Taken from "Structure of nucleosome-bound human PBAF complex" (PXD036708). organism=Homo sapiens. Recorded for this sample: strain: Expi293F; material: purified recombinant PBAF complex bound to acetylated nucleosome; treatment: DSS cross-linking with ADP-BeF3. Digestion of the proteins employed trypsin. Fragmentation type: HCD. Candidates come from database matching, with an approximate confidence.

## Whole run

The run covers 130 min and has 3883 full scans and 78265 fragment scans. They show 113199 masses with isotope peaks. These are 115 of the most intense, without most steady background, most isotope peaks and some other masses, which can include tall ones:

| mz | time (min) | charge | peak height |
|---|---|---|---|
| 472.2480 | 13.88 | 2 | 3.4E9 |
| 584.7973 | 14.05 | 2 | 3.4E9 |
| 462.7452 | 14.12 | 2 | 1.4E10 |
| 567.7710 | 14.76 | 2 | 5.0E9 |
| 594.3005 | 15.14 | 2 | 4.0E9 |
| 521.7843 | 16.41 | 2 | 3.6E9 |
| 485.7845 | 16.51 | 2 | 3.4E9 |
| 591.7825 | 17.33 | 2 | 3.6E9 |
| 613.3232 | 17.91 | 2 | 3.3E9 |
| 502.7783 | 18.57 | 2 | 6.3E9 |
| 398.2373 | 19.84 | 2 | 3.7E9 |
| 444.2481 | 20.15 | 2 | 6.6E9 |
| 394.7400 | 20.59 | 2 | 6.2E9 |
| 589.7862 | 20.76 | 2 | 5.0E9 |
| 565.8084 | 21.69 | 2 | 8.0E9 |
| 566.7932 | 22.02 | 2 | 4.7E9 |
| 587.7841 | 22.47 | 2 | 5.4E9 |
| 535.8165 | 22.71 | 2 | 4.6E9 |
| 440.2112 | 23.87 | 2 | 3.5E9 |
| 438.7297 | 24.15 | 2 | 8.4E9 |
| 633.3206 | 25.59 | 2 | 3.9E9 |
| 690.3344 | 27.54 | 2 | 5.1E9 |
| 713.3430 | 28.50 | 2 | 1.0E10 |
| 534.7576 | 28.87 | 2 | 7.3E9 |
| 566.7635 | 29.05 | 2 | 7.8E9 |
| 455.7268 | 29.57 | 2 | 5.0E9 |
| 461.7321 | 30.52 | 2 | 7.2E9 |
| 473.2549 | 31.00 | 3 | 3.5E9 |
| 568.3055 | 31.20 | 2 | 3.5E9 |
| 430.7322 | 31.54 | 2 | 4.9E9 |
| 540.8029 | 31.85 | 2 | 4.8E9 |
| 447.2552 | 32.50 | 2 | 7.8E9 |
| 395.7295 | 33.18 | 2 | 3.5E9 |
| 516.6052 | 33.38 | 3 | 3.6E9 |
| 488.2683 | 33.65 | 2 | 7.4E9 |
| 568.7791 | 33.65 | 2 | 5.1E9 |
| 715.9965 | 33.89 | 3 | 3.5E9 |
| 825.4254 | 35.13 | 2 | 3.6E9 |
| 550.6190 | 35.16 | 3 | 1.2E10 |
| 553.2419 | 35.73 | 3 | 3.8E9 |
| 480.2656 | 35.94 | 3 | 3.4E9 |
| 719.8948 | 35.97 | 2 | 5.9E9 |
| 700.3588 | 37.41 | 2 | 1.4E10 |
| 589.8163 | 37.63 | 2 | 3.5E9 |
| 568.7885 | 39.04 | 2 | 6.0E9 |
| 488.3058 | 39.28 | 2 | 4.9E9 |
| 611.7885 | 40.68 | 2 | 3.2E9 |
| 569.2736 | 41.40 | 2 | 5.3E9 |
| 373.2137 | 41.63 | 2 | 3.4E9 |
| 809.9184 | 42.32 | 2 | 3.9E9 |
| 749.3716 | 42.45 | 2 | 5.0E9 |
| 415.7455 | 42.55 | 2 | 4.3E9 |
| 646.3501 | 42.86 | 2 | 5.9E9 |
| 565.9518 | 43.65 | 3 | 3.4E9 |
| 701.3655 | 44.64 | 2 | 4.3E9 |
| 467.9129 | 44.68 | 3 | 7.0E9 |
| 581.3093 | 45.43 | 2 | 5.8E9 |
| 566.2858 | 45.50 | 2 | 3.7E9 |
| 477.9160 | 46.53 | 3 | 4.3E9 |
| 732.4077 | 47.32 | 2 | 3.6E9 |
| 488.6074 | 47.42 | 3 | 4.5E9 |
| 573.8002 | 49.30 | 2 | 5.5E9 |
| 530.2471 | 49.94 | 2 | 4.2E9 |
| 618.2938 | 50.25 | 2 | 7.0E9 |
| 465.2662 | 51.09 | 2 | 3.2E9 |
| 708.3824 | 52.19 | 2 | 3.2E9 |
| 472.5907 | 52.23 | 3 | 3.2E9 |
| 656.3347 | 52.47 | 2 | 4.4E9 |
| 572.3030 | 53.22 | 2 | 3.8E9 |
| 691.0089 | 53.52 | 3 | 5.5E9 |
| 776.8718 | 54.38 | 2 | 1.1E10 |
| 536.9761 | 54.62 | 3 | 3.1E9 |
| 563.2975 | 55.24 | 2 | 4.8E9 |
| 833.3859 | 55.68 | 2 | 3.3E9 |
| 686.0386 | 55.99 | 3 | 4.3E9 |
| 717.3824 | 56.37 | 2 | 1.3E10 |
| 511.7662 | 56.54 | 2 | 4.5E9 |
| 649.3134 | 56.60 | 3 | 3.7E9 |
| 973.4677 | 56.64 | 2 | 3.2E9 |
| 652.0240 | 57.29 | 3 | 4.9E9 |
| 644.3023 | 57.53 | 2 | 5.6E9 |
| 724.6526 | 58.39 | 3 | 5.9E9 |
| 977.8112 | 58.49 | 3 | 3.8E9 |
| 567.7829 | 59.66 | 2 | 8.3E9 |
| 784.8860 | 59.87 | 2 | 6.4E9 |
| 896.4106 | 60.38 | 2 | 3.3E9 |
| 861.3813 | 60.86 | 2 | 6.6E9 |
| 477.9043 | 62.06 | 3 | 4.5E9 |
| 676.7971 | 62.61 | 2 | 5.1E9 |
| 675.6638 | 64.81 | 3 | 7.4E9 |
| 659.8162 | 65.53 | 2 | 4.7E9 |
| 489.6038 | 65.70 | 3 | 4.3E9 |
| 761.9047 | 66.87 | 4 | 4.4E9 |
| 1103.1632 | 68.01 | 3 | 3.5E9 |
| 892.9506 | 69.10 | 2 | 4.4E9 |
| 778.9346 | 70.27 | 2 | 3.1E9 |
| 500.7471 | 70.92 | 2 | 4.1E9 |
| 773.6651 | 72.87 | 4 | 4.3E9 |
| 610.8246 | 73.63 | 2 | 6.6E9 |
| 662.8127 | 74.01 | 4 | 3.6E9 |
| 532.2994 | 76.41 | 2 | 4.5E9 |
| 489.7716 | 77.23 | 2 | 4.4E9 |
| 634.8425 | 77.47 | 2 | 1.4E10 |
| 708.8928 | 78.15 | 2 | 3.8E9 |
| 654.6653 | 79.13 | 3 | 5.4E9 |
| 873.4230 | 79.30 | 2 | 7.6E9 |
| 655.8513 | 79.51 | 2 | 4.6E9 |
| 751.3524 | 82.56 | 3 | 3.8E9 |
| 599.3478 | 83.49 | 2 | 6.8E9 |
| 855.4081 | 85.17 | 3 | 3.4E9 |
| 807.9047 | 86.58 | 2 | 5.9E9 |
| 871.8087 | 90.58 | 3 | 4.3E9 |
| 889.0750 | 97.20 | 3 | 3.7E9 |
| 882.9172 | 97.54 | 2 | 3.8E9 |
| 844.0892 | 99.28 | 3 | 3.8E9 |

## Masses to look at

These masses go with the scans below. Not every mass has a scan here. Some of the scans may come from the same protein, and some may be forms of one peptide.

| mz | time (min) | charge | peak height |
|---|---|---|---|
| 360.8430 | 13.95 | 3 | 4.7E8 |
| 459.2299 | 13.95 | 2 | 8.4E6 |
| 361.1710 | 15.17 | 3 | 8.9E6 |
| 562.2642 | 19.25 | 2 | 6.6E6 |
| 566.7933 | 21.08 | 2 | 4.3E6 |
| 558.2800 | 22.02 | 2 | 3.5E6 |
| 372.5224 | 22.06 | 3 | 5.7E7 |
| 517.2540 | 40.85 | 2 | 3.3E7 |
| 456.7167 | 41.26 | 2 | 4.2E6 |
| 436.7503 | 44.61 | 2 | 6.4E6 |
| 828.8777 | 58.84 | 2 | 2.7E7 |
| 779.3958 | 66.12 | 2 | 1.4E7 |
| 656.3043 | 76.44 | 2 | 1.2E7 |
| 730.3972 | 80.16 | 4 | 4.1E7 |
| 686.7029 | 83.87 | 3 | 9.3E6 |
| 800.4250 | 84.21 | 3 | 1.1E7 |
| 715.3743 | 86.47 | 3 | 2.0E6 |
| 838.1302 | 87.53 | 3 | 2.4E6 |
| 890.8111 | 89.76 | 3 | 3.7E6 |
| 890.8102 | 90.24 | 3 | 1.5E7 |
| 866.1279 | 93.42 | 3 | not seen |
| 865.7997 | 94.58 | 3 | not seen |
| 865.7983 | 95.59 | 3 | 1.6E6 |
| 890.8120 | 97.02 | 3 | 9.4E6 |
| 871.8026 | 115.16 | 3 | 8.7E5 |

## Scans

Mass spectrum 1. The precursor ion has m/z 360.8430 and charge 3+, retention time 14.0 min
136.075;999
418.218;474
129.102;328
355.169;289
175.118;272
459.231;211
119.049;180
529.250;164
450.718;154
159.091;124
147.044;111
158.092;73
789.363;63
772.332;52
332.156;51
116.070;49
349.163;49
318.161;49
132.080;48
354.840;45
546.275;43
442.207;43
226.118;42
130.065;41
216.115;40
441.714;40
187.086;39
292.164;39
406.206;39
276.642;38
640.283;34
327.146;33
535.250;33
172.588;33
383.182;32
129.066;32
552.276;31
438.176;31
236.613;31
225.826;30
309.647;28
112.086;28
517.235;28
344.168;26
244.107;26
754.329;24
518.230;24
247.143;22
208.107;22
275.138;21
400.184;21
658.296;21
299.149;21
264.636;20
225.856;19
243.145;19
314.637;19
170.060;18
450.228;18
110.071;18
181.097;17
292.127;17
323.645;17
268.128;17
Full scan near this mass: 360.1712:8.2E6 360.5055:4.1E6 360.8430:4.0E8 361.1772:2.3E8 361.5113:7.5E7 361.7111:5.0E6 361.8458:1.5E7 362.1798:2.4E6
Marked peaks: [(175.12, "y1 +R"), (418.22, "y3 +GW"), (546.28, "y4 +Q"), (789.36, "y6 +NE"), (459.23, "y7^2+ +K"), (292.16, "b2 +YK"), (406.21, "b3 +N"), (535.25, "b4 +E"), (268.13, "b4^2+"), (332.16, "b5^2+ +Q"), (158.09, "y1-NH3"), (344.17, "y2-NH3"), (172.59, "y2-NH3^2+"), (529.25, "y4-NH3"), (658.30, "y5-NH3"), (772.33, "y6-NH3"), (450.23, "y7-H2O^2+"), (450.72, "y7-NH3^2+"), (275.14, "b2-NH3"), (517.24, "b4-H2O"), (323.65, "b5-NH3^2+"), (354.84, "p-H2O^3+"), (355.17, "p-NH3^3+"), (243.15, "internal-KN"), (244.11, "internal-GW"), (112.09, "immonium R-NH3"), (136.08, "immonium Y"), (159.09, "immonium W")]
Top candidate: YKNEQGWR (99%)

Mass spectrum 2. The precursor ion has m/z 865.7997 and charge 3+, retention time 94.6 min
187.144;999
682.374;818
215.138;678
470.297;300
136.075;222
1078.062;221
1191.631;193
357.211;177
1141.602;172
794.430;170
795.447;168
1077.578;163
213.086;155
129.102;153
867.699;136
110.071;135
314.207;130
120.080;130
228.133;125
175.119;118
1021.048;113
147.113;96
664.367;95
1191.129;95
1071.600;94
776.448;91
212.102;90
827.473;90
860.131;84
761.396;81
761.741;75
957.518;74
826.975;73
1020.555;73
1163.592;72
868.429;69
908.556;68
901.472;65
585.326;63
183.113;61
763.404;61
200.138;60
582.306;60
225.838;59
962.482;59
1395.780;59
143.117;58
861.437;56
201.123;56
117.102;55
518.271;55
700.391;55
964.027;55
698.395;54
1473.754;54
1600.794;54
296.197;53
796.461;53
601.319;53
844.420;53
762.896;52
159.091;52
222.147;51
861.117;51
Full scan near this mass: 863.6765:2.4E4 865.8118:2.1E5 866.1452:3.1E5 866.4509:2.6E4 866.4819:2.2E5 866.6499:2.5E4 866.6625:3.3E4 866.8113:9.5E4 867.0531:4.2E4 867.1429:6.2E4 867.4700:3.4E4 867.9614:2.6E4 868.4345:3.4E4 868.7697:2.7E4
Marked peaks: [(147.11, "y1 +K"), (357.21, "y3 +D(-18.01)L"), (470.30, "y4 +I"), (585.33, "y5 +D"), (682.37, "y6 +P"), (795.45, "y7 +I"), (908.56, "y8 +L"), (1071.60, "y9 +Y"), (1395.78, "y12 +PNI"), (698.40, "y12^2+"), (776.45, "y13^2+ +R"), (826.98, "y14^2+ +T"), (1020.56, "y17^2+ +NC(+57.02)L"), (1077.58, "y18^2+ +N"), (1141.60, "y19^2+ +Q"), (1191.13, "y20^2+ +V"), (794.43, "y20^3+"), (215.14, "b2 +TL"), (314.21, "b3 +V"), (762.90, "b13^2+"), (844.42, "b14^2+ +Y"), (957.52, "b16^2+ +LI"), (129.10, "y1-H2O"), (664.37, "y6-H2O"), (296.20, "b3-H2O"), (187.14, "a2"), (860.13, "p-NH3^3+"), (200.14, "internal-VQ-CO"), (212.10, "internal-PN"), (213.09, "internal-PD"), (228.13, "internal-VQ"), (136.08, "immonium Y"), (763.40, "b13^2+ iso1"), (827.47, "y14^2+ iso1"), (1021.05, "y17^2+ iso1"), (1191.63, "y20^2+ iso1")]
Top candidate: TLVQNNC(+57.02)LTRPNIYLIPDID(-18.01)LK (85%)

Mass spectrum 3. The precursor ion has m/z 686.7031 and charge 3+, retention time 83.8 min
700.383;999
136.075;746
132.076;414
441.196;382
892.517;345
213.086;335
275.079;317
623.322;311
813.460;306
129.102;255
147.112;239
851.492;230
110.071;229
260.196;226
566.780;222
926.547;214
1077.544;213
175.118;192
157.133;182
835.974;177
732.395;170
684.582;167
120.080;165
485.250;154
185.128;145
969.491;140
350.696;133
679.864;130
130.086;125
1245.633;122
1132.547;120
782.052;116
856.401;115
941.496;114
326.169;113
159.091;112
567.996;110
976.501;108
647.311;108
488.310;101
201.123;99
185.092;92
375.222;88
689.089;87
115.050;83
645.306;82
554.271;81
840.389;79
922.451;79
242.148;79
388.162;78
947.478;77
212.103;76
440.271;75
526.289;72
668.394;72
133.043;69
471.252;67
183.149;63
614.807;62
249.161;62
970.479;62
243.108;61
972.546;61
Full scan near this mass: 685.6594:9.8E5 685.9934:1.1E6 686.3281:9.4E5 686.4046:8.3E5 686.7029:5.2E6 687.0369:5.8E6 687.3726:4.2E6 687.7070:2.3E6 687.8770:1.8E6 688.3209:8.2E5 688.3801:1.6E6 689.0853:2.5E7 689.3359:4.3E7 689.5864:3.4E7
Marked peaks: [(147.11, "y1 +K"), (260.20, "y2 +L"), (375.22, "y3 +D"), (488.31, "y4 +I"), (700.38, "y6 +PD"), (350.70, "y6^2+"), (813.46, "y7 +I"), (926.55, "y8 +L"), (835.97, "y14^2+"), (892.52, "y15^2+ +L"), (275.08, "b2 +NC(+57.02)"), (388.16, "b3 +L"), (645.31, "b5 +TR"), (856.40, "b7 +PN"), (969.49, "b8 +I"), (485.25, "b8^2+"), (1132.55, "b9 +Y"), (566.78, "b9^2+"), (1245.63, "b10 +L"), (623.32, "b10^2+"), (679.86, "b11^2+ +I"), (129.10, "y1-H2O"), (130.09, "y1-NH3"), (614.81, "b10-NH3^2+"), (941.50, "a8"), (185.09, "internal-PD-CO"), (212.10, "internal-PN"), (213.09, "internal-PD"), (326.17, "internal-IPD"), (441.20, "internal-PDID"), (133.04, "immonium C(cam)"), (136.08, "immonium Y")]
Top candidate: NC(+57.02)LTRPNIYLIPDIDLK (99%)

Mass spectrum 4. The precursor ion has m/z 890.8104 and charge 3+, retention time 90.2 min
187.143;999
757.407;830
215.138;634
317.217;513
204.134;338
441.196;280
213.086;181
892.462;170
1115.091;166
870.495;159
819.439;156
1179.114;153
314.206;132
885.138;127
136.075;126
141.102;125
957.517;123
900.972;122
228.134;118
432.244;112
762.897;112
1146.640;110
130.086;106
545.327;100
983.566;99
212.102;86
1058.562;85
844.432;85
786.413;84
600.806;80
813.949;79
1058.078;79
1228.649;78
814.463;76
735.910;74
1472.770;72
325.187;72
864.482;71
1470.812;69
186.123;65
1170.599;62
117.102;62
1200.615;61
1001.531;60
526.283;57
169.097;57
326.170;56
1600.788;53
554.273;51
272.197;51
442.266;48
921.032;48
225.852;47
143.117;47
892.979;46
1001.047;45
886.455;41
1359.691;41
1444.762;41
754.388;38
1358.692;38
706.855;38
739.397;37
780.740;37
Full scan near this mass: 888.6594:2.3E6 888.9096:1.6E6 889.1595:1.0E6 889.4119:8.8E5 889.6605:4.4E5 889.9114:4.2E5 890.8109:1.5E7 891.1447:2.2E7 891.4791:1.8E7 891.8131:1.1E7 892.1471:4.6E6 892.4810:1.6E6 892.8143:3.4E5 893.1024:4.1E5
Marked peaks: no assignments
Top candidate: unknown

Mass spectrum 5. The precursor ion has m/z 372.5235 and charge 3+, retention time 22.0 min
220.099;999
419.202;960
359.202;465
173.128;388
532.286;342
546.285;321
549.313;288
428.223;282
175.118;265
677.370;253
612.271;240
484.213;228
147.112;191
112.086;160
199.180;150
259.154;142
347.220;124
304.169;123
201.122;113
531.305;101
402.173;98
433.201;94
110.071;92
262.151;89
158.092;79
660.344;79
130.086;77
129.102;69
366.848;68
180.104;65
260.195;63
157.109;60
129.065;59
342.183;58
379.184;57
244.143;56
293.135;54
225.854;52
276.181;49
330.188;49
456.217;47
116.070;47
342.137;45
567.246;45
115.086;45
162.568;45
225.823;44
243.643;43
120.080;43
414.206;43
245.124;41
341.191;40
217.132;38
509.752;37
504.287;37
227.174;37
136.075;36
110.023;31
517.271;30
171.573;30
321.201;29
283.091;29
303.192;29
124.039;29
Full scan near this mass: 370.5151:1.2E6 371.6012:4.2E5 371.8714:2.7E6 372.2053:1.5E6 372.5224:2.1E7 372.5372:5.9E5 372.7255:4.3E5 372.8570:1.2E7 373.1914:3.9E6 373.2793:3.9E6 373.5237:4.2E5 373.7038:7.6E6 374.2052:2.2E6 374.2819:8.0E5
Marked peaks: [(175.12, "y1 +R"), (262.15, "y2 +S"), (359.20, "y3 +P"), (180.10, "y3^2+"), (456.22, "y4 +N(-17.03)"), (419.20, "b3 +RFD"), (532.29, "b4 +L"), (660.34, "b5 +Q"), (379.18, "b6^2+ +N(-17.03)"), (157.11, "y1-H2O"), (158.09, "y1-NH3"), (244.14, "y2-H2O"), (245.12, "y2-NH3"), (341.19, "y3-H2O"), (220.10, "y4-NH3^2+"), (567.25, "y5-NH3"), (402.17, "b3-NH3"), (276.18, "a2"), (504.29, "a4"), (366.85, "p-NH3^3+"), (112.09, "immonium R-NH3"), (120.08, "immonium F")]
Top candidate: RFDLQN(-17.03)PSR (90%)

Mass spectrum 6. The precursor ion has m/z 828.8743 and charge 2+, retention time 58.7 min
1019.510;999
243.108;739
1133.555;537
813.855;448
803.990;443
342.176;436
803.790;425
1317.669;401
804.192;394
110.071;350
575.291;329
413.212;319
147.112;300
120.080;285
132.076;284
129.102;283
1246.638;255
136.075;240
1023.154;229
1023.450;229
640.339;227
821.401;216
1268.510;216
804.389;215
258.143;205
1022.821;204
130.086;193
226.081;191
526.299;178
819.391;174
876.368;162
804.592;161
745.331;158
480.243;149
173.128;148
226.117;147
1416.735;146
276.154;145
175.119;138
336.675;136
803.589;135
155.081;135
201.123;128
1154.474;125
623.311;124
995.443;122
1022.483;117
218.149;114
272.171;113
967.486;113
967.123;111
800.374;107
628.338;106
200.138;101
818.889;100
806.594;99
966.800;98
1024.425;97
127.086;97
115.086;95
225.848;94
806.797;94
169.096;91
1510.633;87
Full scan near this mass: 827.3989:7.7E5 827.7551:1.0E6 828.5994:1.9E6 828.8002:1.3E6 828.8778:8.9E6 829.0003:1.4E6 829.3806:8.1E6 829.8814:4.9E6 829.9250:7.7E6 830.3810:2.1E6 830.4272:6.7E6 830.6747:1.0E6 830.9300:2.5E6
Marked peaks: [(147.11, "y1 +K"), (276.15, "y2 +E"), (745.33, "b6"), (876.37, "b7 +M"), (1023.45, "b8 +F"), (1154.47, "b9 +M"), (1268.51, "b10 +N"), (1510.63, "b12 +IE"), (129.10, "y1-H2O"), (130.09, "y1-NH3"), (258.14, "y2-H2O"), (995.44, "a8"), (120.08, "immonium F")]
Top candidate: MDRNVEMFMNIEK (99%)

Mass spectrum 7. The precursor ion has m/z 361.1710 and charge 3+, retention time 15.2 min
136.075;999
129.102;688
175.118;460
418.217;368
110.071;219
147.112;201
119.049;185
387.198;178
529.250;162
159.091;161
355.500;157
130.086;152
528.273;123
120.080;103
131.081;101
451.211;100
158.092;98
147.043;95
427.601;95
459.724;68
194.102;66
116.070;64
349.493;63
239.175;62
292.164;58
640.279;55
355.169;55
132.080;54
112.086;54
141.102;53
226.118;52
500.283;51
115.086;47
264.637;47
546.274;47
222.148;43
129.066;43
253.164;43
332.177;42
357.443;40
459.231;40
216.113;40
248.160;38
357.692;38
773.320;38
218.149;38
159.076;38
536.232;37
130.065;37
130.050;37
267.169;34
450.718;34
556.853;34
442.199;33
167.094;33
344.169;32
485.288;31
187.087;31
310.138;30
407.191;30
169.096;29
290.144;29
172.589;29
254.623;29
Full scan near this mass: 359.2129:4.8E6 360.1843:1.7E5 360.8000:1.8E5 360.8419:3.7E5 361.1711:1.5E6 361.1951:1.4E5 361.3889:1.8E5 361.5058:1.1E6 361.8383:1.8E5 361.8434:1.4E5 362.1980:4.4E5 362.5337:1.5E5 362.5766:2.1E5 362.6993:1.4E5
Relative to scan 1, this peptide measures about 0.98 Da heavier. The peaks in common include scan 1's b2, y1, y3 and y4. Moved by the same mass, divided by the ion's charge: that scan's b3 to 407.19, b4 to 536.23, y7^2+ to 459.72.
Marked peaks: [(175.12, "y1 +R"), (418.22, "y3 +GW"), (546.27, "y4 +Q"), (459.72, "y7^2+ +KN(+0.98)E"), (292.16, "b2 +YK"), (407.19, "b3 +N(+0.98)"), (536.23, "b4 +E"), (158.09, "y1-NH3"), (344.17, "y2-NH3"), (172.59, "y2-NH3^2+"), (529.25, "y4-NH3"), (773.32, "y6-NH3"), (450.72, "y7-H2O^2+"), (451.21, "y7-NH3^2+"), (355.17, "p-H2O^3+"), (355.50, "p-NH3^3+"), (112.09, "immonium R-NH3"), (136.08, "immonium Y"), (159.09, "immonium W")]
Top candidate: YKN(+0.98)EQGWR (99%)

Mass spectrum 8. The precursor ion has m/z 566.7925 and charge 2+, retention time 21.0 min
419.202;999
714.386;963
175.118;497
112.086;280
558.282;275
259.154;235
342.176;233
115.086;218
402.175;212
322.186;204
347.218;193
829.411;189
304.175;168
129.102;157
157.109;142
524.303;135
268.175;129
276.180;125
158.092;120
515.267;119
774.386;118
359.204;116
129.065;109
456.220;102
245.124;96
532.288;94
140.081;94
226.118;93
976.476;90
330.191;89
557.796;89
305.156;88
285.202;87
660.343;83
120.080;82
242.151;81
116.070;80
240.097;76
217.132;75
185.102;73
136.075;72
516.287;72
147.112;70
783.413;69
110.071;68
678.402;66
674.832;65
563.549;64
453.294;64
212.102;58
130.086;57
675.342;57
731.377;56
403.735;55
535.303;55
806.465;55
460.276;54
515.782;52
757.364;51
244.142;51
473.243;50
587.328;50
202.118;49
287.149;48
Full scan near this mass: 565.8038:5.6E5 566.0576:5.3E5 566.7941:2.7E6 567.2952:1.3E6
Against scan 5, the neutral mass is about 17.02 Da heavier. The peaks in common include that scan's b3, b4, b5, y1 and y3. Moved by the same mass: scan 5's y4 to 473.24.
Marked peaks: [(175.12, "y1 +R"), (359.20, "y3 +PS"), (473.24, "y4 +N"), (714.39, "y6 +LQ"), (829.41, "y7 +D"), (976.48, "y8 +F"), (304.18, "b2 +RF"), (419.20, "b3 +D"), (532.29, "b4 +L"), (660.34, "b5 +Q"), (774.39, "b6 +N"), (157.11, "y1-H2O"), (158.09, "y1-NH3"), (244.14, "y2-H2O"), (245.12, "y2-NH3"), (342.18, "y3-NH3"), (456.22, "y4-NH3"), (287.15, "b2-NH3"), (402.18, "b3-NH3"), (757.36, "b6-NH3"), (276.18, "a2"), (558.28, "p-NH3^2+"), (212.10, "internal-NP"), (242.15, "internal-LQ"), (112.09, "immonium R-NH3"), (120.08, "immonium F")]
Top candidate: RFDLQNPSR (99%)

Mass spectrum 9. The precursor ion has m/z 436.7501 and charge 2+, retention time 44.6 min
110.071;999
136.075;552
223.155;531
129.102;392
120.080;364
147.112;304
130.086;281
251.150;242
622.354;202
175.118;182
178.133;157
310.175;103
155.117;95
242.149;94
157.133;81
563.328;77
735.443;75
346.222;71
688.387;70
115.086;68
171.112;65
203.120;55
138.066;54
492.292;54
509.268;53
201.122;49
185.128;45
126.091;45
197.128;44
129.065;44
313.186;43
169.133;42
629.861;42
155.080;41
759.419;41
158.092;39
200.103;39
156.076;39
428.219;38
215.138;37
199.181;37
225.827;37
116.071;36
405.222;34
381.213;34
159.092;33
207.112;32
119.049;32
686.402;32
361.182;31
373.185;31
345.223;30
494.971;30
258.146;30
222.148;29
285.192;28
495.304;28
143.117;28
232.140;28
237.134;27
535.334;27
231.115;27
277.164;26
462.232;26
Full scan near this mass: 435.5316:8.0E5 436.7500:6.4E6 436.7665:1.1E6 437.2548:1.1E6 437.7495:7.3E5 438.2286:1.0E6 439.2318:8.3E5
Marked peaks: [(147.11, "y1 +K"), (310.18, "y2 +Y"), (381.21, "y3 +A"), (509.27, "y5 +GA"), (622.35, "y6 +L"), (735.44, "y7 +I"), (251.15, "b2 +HI"), (492.29, "b5 +LGA"), (563.33, "b6 +A"), (129.10, "y1-H2O"), (130.09, "y1-NH3"), (346.22, "b3-H2O"), (223.16, "a2"), (535.33, "a6"), (129.07, "internal-GA"), (143.12, "internal-LG-CO"), (171.11, "internal-LG"), (200.10, "internal-GAA"), (242.15, "internal-LGA"), (313.19, "internal-LGAA"), (110.07, "immonium H"), (136.08, "immonium Y")]
Top candidate: HILGAAYK (99%)

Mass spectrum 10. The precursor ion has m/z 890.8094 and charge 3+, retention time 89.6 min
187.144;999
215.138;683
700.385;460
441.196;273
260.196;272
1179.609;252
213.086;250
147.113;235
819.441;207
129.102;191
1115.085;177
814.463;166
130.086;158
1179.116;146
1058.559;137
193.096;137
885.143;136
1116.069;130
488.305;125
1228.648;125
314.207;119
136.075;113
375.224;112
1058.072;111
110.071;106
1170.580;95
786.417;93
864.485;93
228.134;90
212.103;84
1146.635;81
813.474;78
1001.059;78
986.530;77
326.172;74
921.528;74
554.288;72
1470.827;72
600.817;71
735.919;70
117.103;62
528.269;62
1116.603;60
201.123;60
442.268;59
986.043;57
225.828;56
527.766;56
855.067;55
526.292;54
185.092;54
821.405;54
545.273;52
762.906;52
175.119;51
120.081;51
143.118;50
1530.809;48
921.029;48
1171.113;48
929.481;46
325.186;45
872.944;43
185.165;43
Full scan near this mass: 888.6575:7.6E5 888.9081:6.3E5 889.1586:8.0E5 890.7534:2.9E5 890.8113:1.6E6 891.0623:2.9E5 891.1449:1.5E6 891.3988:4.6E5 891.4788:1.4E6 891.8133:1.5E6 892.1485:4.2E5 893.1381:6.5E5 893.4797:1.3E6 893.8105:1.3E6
Marked peaks: no assignments
Top candidate: no reliable match

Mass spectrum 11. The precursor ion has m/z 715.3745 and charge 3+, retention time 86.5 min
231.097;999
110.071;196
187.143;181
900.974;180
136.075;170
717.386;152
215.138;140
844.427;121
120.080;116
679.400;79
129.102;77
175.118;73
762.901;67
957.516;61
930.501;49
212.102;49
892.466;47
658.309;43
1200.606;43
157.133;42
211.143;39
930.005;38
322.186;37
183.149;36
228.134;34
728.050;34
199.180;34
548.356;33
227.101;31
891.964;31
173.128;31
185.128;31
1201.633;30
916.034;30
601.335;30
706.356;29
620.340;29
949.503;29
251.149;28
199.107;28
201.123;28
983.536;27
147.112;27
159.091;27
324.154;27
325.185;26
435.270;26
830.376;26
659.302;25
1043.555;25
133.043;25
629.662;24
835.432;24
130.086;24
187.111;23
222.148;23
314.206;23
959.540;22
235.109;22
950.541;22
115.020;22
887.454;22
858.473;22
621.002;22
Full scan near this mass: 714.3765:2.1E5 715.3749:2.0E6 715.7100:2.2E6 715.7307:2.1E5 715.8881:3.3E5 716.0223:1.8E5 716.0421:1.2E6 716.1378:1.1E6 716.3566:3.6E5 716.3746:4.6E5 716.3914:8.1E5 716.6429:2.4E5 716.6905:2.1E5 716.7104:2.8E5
Relative to scan 2, the neutral mass is about 451.28 Da lighter. Shared peaks include scan 2's b2, b3, b13^2+, b14^2+ and b16^2+. Moved by the same mass, divided by the ion's charge: scan 2's y6 to 231.10 (y2 here), y14^2+ to 601.34 (y10^2+ here).
Marked peaks: [(231.10, "y2 +PD"), (601.34, "y10^2+"), (215.14, "b2 +TL"), (314.21, "b3 +V"), (830.38, "b7"), (1200.61, "b10 +LTR"), (706.36, "b12^2+ +PN"), (762.90, "b13^2+ +I"), (844.43, "b14^2+ +Y"), (900.97, "b15^2+ +L"), (957.52, "b16^2+ +I"), (835.43, "b14-H2O^2+"), (891.96, "b15-H2O^2+"), (892.47, "b15-NH3^2+"), (187.14, "a2"), (183.15, "internal-IP-CO"), (211.14, "internal-IP"), (212.10, "internal-PN"), (228.13, "internal-VQ"), (325.19, "internal-PNI"), (133.04, "immonium C(cam)"), (136.08, "immonium Y")]
Top candidate: TLVQNNC(+57.02)LTRPNIYLIPD (99%)

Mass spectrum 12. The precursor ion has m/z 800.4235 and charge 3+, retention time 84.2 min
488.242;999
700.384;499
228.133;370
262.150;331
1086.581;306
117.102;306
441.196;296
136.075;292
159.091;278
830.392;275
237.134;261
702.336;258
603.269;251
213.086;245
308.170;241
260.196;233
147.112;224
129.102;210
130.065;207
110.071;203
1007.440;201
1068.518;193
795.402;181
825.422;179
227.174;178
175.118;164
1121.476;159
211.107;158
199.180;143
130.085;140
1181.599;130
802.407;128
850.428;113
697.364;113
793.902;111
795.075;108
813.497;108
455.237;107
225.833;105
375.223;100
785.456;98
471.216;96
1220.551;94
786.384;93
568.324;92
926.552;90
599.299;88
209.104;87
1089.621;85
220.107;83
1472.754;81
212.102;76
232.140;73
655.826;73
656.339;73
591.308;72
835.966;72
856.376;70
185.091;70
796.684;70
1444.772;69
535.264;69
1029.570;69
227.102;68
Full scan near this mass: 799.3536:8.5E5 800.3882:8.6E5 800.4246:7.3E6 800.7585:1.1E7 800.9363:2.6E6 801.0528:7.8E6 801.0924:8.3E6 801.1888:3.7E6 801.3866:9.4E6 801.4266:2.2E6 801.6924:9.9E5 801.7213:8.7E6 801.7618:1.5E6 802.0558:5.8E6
Compared with scan 3, this peptide measures about 341.16 Da heavier. Recurring here: scan 3's y1, y2, y3, y6, y8 and y14^2+. Moved by the same mass, divided by the ion's charge: that scan's b8^2+ to 655.83 (b11^2+ here), b10^2+ to 793.90 (b13^2+ here).
Marked peaks: [(147.11, "y1 +K"), (260.20, "y2 +L"), (375.22, "y3 +D"), (700.38, "y6 +PDI"), (926.55, "y8 +LI"), (1089.62, "y9 +Y"), (785.46, "y13^2+"), (835.97, "y14^2+ +T"), (1029.57, "y17^2+ +NC(+57.02)L"), (1086.58, "y18^2+ +N"), (228.13, "b2 +VQ"), (830.39, "b7"), (599.30, "b10^2+ +RPN"), (655.83, "b11^2+ +I"), (793.90, "b13^2+ +YL"), (129.10, "y1-H2O"), (130.09, "y1-NH3"), (211.11, "b2-NH3"), (441.20, "internal-PDID"), (136.08, "immonium Y")]
Top candidate: VQNNC(+57.02)LTRPNIYLIPDIDLK (99%)

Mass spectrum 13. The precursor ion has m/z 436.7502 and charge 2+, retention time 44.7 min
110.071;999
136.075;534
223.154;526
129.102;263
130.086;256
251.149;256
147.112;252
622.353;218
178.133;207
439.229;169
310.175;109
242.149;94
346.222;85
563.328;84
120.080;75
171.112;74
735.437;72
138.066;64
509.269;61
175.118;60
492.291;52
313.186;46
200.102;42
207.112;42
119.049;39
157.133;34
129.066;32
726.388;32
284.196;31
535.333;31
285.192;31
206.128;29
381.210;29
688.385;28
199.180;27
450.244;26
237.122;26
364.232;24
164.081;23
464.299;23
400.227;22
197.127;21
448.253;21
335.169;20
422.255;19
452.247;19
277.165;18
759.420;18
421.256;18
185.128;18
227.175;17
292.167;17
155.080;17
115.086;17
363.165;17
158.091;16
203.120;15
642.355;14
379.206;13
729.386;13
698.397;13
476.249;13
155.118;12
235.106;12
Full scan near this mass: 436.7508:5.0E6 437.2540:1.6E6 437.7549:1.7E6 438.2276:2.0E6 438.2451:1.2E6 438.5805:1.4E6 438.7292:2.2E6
Same precursor as scan 9 and at about the same time. The peaks in common include scan 9's b5, b6, y1, y2, y3, y5, y6 and y7.
Marked peaks: [(147.11, "y1 +K"), (310.18, "y2 +Y"), (381.21, "y3 +A"), (452.25, "y4 +A"), (509.27, "y5 +G"), (622.35, "y6 +L"), (735.44, "y7 +I"), (251.15, "b2 +HI"), (364.23, "b3 +L"), (421.26, "b4 +G"), (492.29, "b5 +A"), (563.33, "b6 +A"), (726.39, "b7 +Y"), (129.10, "y1-H2O"), (130.09, "y1-NH3"), (292.17, "y2-H2O"), (346.22, "b3-H2O"), (223.15, "a2"), (464.30, "a5"), (535.33, "a6"), (698.40, "a7"), (129.07, "internal-GA"), (171.11, "internal-LG"), (199.18, "internal-IL-CO"), (200.10, "internal-GAA"), (207.11, "internal-AY-CO"), (227.18, "internal-IL"), (235.11, "internal-AY"), (242.15, "internal-LGA"), (284.20, "internal-ILG"), (313.19, "internal-LGAA"), (363.17, "internal-GAAY"), (110.07, "immonium H"), (136.08, "immonium Y")]
Top candidate: HILGAAYK (99%)

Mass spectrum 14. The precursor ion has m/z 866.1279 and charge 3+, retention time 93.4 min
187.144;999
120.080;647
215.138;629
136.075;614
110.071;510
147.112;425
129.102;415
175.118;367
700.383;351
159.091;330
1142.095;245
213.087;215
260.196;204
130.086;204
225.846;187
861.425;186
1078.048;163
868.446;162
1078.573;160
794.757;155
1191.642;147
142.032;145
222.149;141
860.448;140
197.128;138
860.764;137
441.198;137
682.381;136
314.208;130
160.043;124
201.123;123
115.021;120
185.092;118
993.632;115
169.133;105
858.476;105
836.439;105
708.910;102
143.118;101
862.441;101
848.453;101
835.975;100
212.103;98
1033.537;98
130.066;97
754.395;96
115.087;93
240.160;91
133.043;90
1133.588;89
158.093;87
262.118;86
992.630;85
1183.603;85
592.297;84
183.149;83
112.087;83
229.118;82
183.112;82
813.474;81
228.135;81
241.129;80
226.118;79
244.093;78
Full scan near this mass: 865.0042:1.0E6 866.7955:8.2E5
Marked peaks: [(147.11, "y1 +K"), (260.20, "y2 +L"), (700.38, "y6"), (813.47, "y7 +I"), (835.98, "y14^2+"), (1078.05, "y18^2+"), (1142.10, "y19^2+ +Q"), (1191.64, "y20^2+ +V"), (794.76, "y20^3+"), (215.14, "b2 +TL"), (314.21, "b3 +V"), (1183.60, "b10"), (592.30, "b10^2+"), (754.40, "b13^2+ +PNI"), (129.10, "y1-H2O"), (130.09, "y1-NH3"), (682.38, "y6-H2O"), (1133.59, "y19-NH3^2+"), (197.13, "b2-H2O"), (187.14, "a2"), (860.45, "p-NH3^3+"), (185.09, "internal-PD-CO"), (201.12, "internal-DI-CO"), (212.10, "internal-PN"), (213.09, "internal-PD"), (228.14, "internal-VQ"), (229.12, "internal-DI"), (441.20, "internal-PDID"), (112.09, "immonium R-NH3"), (133.04, "immonium C(cam)"), (136.08, "immonium Y")]
Top candidate: TLVQN(-17.03)NC(+57.02)LTRPNIYLIPDIDLK (20%); else TLVQNN(-17.03)C(+57.02)LTRPNIYLIPDIDLK (20%)

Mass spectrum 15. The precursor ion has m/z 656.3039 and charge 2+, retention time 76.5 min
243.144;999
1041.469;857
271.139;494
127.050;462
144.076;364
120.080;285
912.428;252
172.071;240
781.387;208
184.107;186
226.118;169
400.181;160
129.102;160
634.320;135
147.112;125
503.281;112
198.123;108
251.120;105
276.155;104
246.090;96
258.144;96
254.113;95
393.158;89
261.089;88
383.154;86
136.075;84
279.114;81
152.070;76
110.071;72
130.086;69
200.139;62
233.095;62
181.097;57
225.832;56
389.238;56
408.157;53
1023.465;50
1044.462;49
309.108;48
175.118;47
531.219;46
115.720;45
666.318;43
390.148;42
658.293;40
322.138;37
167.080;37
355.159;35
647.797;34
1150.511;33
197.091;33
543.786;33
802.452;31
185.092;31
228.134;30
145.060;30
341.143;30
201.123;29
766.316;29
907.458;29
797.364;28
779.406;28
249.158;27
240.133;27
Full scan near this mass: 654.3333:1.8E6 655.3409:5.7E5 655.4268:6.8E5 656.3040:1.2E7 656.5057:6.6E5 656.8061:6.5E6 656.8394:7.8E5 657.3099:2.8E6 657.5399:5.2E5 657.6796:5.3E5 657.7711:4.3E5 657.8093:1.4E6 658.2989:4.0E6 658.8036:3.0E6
Against scan 6, the neutral mass is about 345.14 Da lighter. Recurring here: scan 6's y1 and y2. Moved by the same mass: that scan's b6 to 400.18 (b3 here), b7 to 531.22 (b4 here).
Marked peaks: [(147.11, "y1 +K"), (276.16, "y2 +E"), (389.24, "y3 +I"), (503.28, "y4 +N"), (634.32, "y5 +M"), (781.39, "y6 +F"), (912.43, "y7 +M"), (1041.47, "y8 +E"), (172.07, "b1 +(+57.02)-N"), (271.14, "b2 +V"), (400.18, "b3 +E"), (531.22, "b4 +M"), (129.10, "y1-H2O"), (130.09, "y1-NH3"), (258.14, "y2-H2O"), (1023.47, "y8-H2O"), (254.11, "b2-NH3"), (383.15, "b3-NH3"), (144.08, "a1"), (243.14, "a2"), (647.80, "p-NH3^2+"), (200.14, "internal-NI-CO"), (228.13, "internal-NI"), (233.10, "internal-EM-CO"), (246.09, "internal-MN"), (251.12, "internal-MF-CO"), (261.09, "internal-EM"), (279.11, "internal-MF"), (390.15, "internal-EMF-H2O"), (393.16, "internal-FMN"), (408.16, "internal-EMF"), (120.08, "immonium F")]
Top candidate: (+57.02)-NVEMFMNIEK (80%)

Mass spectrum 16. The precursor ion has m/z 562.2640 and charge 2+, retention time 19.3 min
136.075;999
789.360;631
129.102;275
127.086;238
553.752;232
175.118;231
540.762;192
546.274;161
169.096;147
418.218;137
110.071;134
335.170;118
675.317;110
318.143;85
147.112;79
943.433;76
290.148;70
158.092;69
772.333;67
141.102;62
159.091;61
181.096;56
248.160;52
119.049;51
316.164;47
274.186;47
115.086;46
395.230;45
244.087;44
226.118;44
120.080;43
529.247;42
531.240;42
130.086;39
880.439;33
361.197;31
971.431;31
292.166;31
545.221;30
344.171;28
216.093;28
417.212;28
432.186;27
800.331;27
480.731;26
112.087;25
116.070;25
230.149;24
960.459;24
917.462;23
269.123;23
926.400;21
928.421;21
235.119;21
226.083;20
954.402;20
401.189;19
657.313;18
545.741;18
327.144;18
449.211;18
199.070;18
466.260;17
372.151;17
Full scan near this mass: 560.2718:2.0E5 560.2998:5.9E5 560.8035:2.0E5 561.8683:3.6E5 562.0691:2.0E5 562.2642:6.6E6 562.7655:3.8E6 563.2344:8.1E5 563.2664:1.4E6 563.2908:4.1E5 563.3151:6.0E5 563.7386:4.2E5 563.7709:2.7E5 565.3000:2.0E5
Relative to scan 1, this peptide measures about 43.01 Da heavier. Recurring here: scan 1's y1, y3, y4 and y6. Shifted by that mass, divided by the ion's charge: scan 1's b2 to 335.17, b3 to 449.21, y7^2+ to 480.73.
Marked peaks: [(175.12, "y1 +R"), (361.20, "y2 +W"), (418.22, "y3 +G"), (546.27, "y4 +Q"), (675.32, "y5 +E"), (789.36, "y6 +N"), (960.46, "y7 +K(+43.01)"), (480.73, "y7^2+"), (335.17, "b2 +YK(+43.01)"), (449.21, "b3 +N"), (158.09, "y1-NH3"), (344.17, "y2-NH3"), (401.19, "y3-NH3"), (529.25, "y4-NH3"), (657.31, "y5-H2O"), (772.33, "y6-NH3"), (943.43, "y7-NH3"), (318.14, "b2-NH3"), (432.19, "b3-NH3"), (553.75, "p-NH3^2+"), (372.15, "internal-NEQ"), (112.09, "immonium R-NH3"), (136.08, "immonium Y"), (159.09, "immonium W")]
Top candidate: YK(+43.01)NEQGWR (85%)

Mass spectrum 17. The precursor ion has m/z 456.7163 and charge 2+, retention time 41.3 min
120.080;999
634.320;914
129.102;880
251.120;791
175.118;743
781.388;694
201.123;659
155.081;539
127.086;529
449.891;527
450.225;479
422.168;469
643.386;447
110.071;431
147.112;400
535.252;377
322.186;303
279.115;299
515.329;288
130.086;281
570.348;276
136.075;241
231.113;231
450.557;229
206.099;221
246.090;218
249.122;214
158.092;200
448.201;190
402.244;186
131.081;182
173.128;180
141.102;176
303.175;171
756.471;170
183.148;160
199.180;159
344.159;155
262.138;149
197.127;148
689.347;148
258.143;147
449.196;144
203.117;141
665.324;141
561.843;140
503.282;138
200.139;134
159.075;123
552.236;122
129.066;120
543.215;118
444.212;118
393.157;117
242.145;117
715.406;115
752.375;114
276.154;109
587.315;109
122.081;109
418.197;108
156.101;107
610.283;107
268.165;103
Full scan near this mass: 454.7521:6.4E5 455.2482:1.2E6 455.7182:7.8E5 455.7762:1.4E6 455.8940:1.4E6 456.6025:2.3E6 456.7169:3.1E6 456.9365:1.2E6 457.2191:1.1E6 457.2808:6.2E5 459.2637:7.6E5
Marked peaks: [(147.11, "y1 +K"), (276.15, "y2 +E"), (503.28, "y4 +NI"), (634.32, "y5 +M"), (781.39, "y6 +F"), (279.12, "b2 +MF"), (129.10, "y1-H2O"), (130.09, "y1-NH3"), (258.14, "y2-H2O"), (251.12, "a2"), (448.20, "p-NH3^2+"), (393.16, "internal-FMN"), (120.08, "immonium F")]
Top candidate: MFMNIEK (99%)

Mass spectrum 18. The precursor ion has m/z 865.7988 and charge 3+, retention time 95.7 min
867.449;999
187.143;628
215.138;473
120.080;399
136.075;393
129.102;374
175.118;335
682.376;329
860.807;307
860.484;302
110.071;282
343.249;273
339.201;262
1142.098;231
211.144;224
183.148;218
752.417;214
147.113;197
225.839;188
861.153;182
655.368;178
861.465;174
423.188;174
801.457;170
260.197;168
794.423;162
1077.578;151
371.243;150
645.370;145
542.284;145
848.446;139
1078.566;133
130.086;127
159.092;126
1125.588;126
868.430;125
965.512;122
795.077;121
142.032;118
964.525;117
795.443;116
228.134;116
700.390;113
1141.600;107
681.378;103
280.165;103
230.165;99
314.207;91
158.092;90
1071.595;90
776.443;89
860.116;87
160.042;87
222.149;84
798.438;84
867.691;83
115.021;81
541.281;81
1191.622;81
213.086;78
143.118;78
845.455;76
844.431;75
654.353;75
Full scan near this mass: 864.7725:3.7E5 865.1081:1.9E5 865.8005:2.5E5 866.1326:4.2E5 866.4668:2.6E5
Marked peaks: [(147.11, "y1 +K"), (260.20, "y2 +L"), (682.38, "y6"), (776.44, "y13^2+"), (1077.58, "y18^2+"), (1141.60, "y19^2+ +Q"), (794.42, "y20^3+ +V"), (215.14, "b2 +TL"), (314.21, "b3 +V"), (844.43, "b14^2+"), (129.10, "y1-H2O"), (130.09, "y1-NH3"), (339.20, "y3-H2O"), (187.14, "a2"), (423.19, "internal-PDID(-18.01)"), (136.08, "immonium Y"), (1142.10, "y19^2+ iso1")]
Top candidate: TLVQNNC(+57.02)LTRPNIYLIPDID(-18.01)LK (25%); else TLVQNNC(+57.02)LTRPNIYLIPD(-18.01)IDLK (15%)

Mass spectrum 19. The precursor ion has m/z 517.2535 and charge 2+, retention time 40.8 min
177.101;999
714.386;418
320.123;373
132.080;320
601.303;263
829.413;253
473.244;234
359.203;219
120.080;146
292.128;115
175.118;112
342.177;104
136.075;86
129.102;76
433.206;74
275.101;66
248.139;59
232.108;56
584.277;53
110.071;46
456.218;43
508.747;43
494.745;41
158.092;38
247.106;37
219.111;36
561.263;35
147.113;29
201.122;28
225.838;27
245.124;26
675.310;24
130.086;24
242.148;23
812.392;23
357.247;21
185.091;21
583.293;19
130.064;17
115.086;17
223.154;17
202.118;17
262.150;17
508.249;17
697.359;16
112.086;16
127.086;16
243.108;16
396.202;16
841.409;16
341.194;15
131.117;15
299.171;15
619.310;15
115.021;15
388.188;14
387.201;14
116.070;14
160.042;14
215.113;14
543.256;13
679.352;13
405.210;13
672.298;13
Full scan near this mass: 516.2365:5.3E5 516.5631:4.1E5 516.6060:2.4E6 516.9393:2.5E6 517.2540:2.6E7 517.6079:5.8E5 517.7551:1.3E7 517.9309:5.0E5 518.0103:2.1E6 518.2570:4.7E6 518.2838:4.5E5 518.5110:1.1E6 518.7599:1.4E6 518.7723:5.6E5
Relative to scan 8, the neutral mass is about 99.08 Da lighter. Recurring here: scan 8's y1, y3, y4, y6 and y7. Moved by the same mass: that scan's b3 to 320.12 (b2 here), b4 to 433.21 (b3 here), b5 to 561.26 (b4 here), b6 to 675.31 (b5 here).
Marked peaks: [(175.12, "y1 +R"), (262.15, "y2 +S"), (359.20, "y3 +P"), (473.24, "y4 +N"), (601.30, "y5 +Q"), (714.39, "y6 +L"), (829.41, "y7 +D"), (320.12, "b2 +(+57.02)-FD"), (433.21, "b3 +L"), (561.26, "b4 +Q"), (675.31, "b5 +N"), (158.09, "y1-NH3"), (245.12, "y2-NH3"), (341.19, "y3-H2O"), (342.18, "y3-NH3"), (456.22, "y4-NH3"), (583.29, "y5-H2O"), (584.28, "y5-NH3"), (697.36, "y6-NH3"), (812.39, "y7-NH3"), (543.26, "b4-H2O"), (177.10, "a1"), (292.13, "a2"), (405.21, "a3"), (508.25, "p-H2O^2+"), (508.75, "p-NH3^2+"), (185.09, "internal-PS"), (215.11, "internal-QN-CO"), (242.15, "internal-LQ"), (243.11, "internal-QN"), (112.09, "immonium R-NH3"), (120.08, "immonium F")]
Top candidate: (+57.02)-FDLQNPSR (85%)

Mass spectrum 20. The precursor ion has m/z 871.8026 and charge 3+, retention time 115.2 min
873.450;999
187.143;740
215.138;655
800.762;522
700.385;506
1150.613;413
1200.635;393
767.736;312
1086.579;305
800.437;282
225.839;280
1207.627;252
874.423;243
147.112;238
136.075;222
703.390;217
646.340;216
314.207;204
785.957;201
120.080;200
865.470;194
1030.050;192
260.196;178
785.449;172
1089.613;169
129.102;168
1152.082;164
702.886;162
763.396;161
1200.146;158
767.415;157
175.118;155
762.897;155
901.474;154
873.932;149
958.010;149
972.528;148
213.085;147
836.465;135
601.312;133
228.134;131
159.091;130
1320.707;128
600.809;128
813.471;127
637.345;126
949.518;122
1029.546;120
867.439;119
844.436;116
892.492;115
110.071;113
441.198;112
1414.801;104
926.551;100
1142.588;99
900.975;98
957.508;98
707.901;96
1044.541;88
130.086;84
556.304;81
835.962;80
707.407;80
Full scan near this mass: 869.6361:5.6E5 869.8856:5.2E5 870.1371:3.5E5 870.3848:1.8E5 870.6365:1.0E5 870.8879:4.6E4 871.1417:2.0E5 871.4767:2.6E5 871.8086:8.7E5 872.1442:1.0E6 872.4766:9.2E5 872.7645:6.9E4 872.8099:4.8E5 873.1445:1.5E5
Relative to scan 2, the neutral mass is about 18.01 Da heavier. Recurring here: scan 2's b2, b3, b13^2+, b14^2+, b16^2+ and y1. Shifted by that mass, divided by the ion's charge: scan 2's y6 to 700.39, y7 to 813.47, y8 to 926.55, y9 to 1089.61, y12^2+ to 707.41.
Marked peaks: [(147.11, "y1 +K"), (260.20, "y2 +L"), (700.39, "y6"), (813.47, "y7 +I"), (926.55, "y8 +L"), (1089.61, "y9 +Y"), (707.41, "y12^2+ +PNI"), (785.45, "y13^2+ +R"), (835.96, "y14^2+ +T"), (972.53, "y16^2+ +C(+57.02)L"), (1029.55, "y17^2+ +N"), (1086.58, "y18^2+ +N"), (1150.61, "y19^2+ +Q"), (1200.15, "y20^2+ +V"), (215.14, "b2 +TL"), (314.21, "b3 +V"), (556.30, "b5 +QN"), (1200.64, "b10"), (600.81, "b10^2+"), (762.90, "b13^2+ +PNI"), (844.44, "b14^2+ +Y"), (900.98, "b15^2+ +L"), (957.51, "b16^2+ +I"), (129.10, "y1-H2O"), (130.09, "y1-NH3"), (187.14, "a2"), (213.09, "internal-PD"), (228.13, "internal-VQ"), (441.20, "internal-PDID"), (136.08, "immonium Y"), (601.31, "b10^2+ iso1"), (763.40, "b13^2+ iso1"), (785.96, "y13^2+ iso1"), (836.47, "y14^2+ iso1"), (901.47, "b15^2+ iso1"), (958.01, "b16^2+ iso1"), (1030.05, "y17^2+ iso1")]
Top candidate: TLVQNNC(+57.02)LTRPNIYLIPDIDLK (99%)

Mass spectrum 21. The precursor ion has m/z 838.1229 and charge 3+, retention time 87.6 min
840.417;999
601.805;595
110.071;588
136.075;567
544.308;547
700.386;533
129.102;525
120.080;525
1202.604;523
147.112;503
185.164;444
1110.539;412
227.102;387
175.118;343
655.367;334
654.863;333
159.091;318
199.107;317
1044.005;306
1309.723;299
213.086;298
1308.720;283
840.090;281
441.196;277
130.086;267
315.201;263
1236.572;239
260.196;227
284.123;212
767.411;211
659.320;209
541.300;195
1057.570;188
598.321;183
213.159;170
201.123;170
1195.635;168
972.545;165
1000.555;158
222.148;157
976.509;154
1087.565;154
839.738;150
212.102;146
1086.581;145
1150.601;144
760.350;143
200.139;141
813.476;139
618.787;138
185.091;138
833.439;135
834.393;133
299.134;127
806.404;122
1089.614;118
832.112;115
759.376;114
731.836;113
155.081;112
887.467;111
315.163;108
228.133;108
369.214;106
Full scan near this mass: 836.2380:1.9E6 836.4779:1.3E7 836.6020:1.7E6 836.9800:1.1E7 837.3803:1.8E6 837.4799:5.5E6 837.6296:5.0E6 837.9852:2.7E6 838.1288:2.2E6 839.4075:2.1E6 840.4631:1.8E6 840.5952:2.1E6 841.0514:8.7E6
Against scan 20, the neutral mass is about 101.04 Da lighter. Recurring here: that scan's y1, y2, y6, y7, y9, y18^2+ and y19^2+.
Marked peaks: [(147.11, "y1 +K"), (260.20, "y2 +L"), (700.39, "y6"), (813.48, "y7 +I"), (1089.61, "y9 +YL"), (1086.58, "y18^2+"), (1150.60, "y19^2+ +Q"), (213.16, "b2 +LV"), (129.10, "y1-H2O"), (130.09, "y1-NH3"), (185.16, "a2"), (832.11, "p-H2O^3+"), (441.20, "internal-PDID"), (136.08, "immonium Y")]
Top candidate: LVQNNC(+57.02)LTRPNIYLIPDIDLK (90%)

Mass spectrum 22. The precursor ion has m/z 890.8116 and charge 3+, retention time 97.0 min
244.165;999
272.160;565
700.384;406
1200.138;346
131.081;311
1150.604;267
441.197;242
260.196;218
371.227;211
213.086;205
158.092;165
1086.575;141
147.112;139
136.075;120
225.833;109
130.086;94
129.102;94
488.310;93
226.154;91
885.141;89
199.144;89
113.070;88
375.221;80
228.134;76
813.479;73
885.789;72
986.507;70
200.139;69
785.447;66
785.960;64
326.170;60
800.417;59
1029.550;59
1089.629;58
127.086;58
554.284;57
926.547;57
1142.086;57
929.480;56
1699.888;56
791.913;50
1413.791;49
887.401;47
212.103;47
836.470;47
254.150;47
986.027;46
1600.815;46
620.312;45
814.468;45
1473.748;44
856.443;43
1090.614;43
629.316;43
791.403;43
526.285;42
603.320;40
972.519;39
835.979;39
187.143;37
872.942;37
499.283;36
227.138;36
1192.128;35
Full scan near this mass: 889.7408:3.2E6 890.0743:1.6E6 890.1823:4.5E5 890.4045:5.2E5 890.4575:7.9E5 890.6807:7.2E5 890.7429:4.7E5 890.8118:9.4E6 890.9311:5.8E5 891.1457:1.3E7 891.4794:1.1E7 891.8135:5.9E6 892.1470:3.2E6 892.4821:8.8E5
Relative to scan 20, this peptide measures about 57.03 Da heavier. Recurring here: that scan's y9, y13^2+, y14^2+, y16^2+, y17^2+, y18^2+, y19^2+ and y20^2+. Shifted by that mass, divided by the ion's charge: that scan's b2 to 272.16, b3 to 371.23, b10^2+ to 629.32, b13^2+ to 791.40, b14^2+ to 872.94.
Marked peaks: [(147.11, "y1 +K"), (260.20, "y2 +L"), (375.22, "y3 +D"), (488.31, "y4 +I"), (700.38, "y6 +PD"), (813.48, "y7 +I"), (926.55, "y8 +L"), (1089.63, "y9 +Y"), (1413.79, "y12 +PNI"), (785.45, "y13^2+ +R"), (835.98, "y14^2+ +T"), (972.52, "y16^2+ +C(+57.02)L"), (1029.55, "y17^2+ +N"), (1086.58, "y18^2+ +N"), (1150.60, "y19^2+ +Q"), (1200.14, "y20^2+ +V"), (272.16, "b2 +(+57.02)-TL"), (371.23, "b3 +V"), (499.28, "b4 +Q"), (887.40, "b7 +NNC(+57.02)"), (629.32, "b10^2+ +LTR"), (791.40, "b13^2+ +PNI"), (872.94, "b14^2+ +Y"), (929.48, "b15^2+ +L"), (986.03, "b16^2+ +I"), (129.10, "y1-H2O"), (130.09, "y1-NH3"), (1142.09, "y19-NH3^2+"), (254.15, "b2-H2O"), (620.31, "b10-H2O^2+"), (131.08, "a1"), (244.17, "a2"), (885.14, "p-NH3^3+"), (200.14, "internal-VQ-CO"), (212.10, "internal-PN"), (213.09, "internal-PD"), (228.13, "internal-VQ"), (326.17, "internal-IPD"), (441.20, "internal-PDID"), (554.28, "internal-PDIDL"), (136.08, "immonium Y")]
Top candidate: (+57.02)-TLVQNNC(+57.02)LTRPNIYLIPDIDLK (65%)

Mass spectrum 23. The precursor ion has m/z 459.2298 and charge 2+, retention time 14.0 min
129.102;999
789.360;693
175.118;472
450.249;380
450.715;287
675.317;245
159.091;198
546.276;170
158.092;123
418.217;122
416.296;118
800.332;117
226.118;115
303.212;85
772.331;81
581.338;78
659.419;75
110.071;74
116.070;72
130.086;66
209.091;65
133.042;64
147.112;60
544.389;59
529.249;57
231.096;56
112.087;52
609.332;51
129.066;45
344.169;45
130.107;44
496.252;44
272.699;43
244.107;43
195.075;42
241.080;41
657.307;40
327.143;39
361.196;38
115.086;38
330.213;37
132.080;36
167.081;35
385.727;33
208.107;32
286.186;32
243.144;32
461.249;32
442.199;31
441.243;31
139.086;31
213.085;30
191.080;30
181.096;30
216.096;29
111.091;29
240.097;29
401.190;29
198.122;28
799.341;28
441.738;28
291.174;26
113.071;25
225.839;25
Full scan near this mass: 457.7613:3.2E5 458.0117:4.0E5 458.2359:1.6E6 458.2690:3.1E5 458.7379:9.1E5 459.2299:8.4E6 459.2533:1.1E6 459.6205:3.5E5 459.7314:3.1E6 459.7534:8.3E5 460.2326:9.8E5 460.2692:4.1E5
Relative to scan 1, this peptide measures about 163.06 Da lighter. The two peak together, so the shorter may have broken off the longer in the ion source. The peaks in common include scan 1's y1, y3, y4 and y6. Shifted by that mass: scan 1's b3 to 243.14 (b2 here).
Marked peaks: [(175.12, "y1 +R"), (361.20, "y2 +W"), (418.22, "y3 +G"), (546.28, "y4 +Q"), (675.32, "y5 +E"), (789.36, "y6 +N"), (243.14, "b2 +KN"), (158.09, "y1-NH3"), (344.17, "y2-NH3"), (401.19, "y3-NH3"), (529.25, "y4-NH3"), (657.31, "y5-H2O"), (772.33, "y6-NH3"), (226.12, "b2-NH3"), (450.72, "p-NH3^2+"), (244.11, "internal-GW"), (112.09, "immonium R-NH3"), (159.09, "immonium W")]
Top candidate: KNEQGWR (99%)

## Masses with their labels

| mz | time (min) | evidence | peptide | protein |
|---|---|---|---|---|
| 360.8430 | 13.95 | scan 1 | YKNEQGWR | SMARCC1 |
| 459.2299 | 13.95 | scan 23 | KNEQGWR | SMARCC1 |
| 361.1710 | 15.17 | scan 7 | YKN(+0.98)EQGWR | SMARCC1 |
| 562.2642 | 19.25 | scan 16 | YK(+43.01)NEQGWR | SMARCC1 |
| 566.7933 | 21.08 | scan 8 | RFDLQNPSR | SMARCC1 |
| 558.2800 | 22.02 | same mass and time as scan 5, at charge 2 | RFDLQN(-17.03)PSR | SMARCC1 |
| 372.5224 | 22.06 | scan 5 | RFDLQN(-17.03)PSR | SMARCC1 |
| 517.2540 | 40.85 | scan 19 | (+57.02)-FDLQNPSR | SMARCC1 |
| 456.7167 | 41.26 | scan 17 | MFMNIEK | SMARCC1 |
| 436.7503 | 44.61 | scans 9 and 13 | HILGAAYK | SMARCC1 |
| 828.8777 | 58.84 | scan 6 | MDRNVEMFMNIEK | SMARCC1 |
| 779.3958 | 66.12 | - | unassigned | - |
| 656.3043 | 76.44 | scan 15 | (+57.02)-NVEMFMNIEK (uncertain) | SMARCC1, if the peptide is right |
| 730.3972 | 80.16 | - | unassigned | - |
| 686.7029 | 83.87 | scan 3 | NC(+57.02)LTRPNIYLIPDIDLK | SMARCC1 |
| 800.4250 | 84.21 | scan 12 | VQNNC(+57.02)LTRPNIYLIPDIDLK | SMARCC1 |
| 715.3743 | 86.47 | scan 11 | TLVQNNC(+57.02)LTRPNIYLIPD | SMARCC1 |
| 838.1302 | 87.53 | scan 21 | LVQNNC(+57.02)LTRPNIYLIPDIDLK | SMARCC1 |
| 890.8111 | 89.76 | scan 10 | unassigned | - |
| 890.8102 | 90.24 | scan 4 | unassigned | - |
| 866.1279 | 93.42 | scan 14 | TLVQN(-17.03)NC(+57.02)LTRPNIYLIPDIDLK (only a guess) | SMARCC1, if the peptide is right |
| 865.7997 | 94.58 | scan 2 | TLVQNNC(+57.02)LTRPNIYLIPDID(-18.01)LK | SMARCC1 |
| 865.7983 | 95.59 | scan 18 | TLVQNNC(+57.02)LTRPNIYLIPDID(-18.01)LK (only a guess) | SMARCC1, if the peptide is right |
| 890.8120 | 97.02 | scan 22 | (+57.02)-TLVQNNC(+57.02)LTRPNIYLIPDIDLK (uncertain) | SMARCC1, if the peptide is right |
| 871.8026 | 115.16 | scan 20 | TLVQNNC(+57.02)LTRPNIYLIPDIDLK | SMARCC1 |

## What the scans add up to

- Scans 1, 2, 3, 5, 6, 7, 8, 9, 11, 12, 13, 16, 17, 19, 20, 21 and 23: 12 peptides of SWI/SNF complex subunit SMARCC1 (SMARCC1, Q92922). These scans cover residues 120-179 of its 1105 residues. Scans 14, 15, 18 and 22 may belong here too.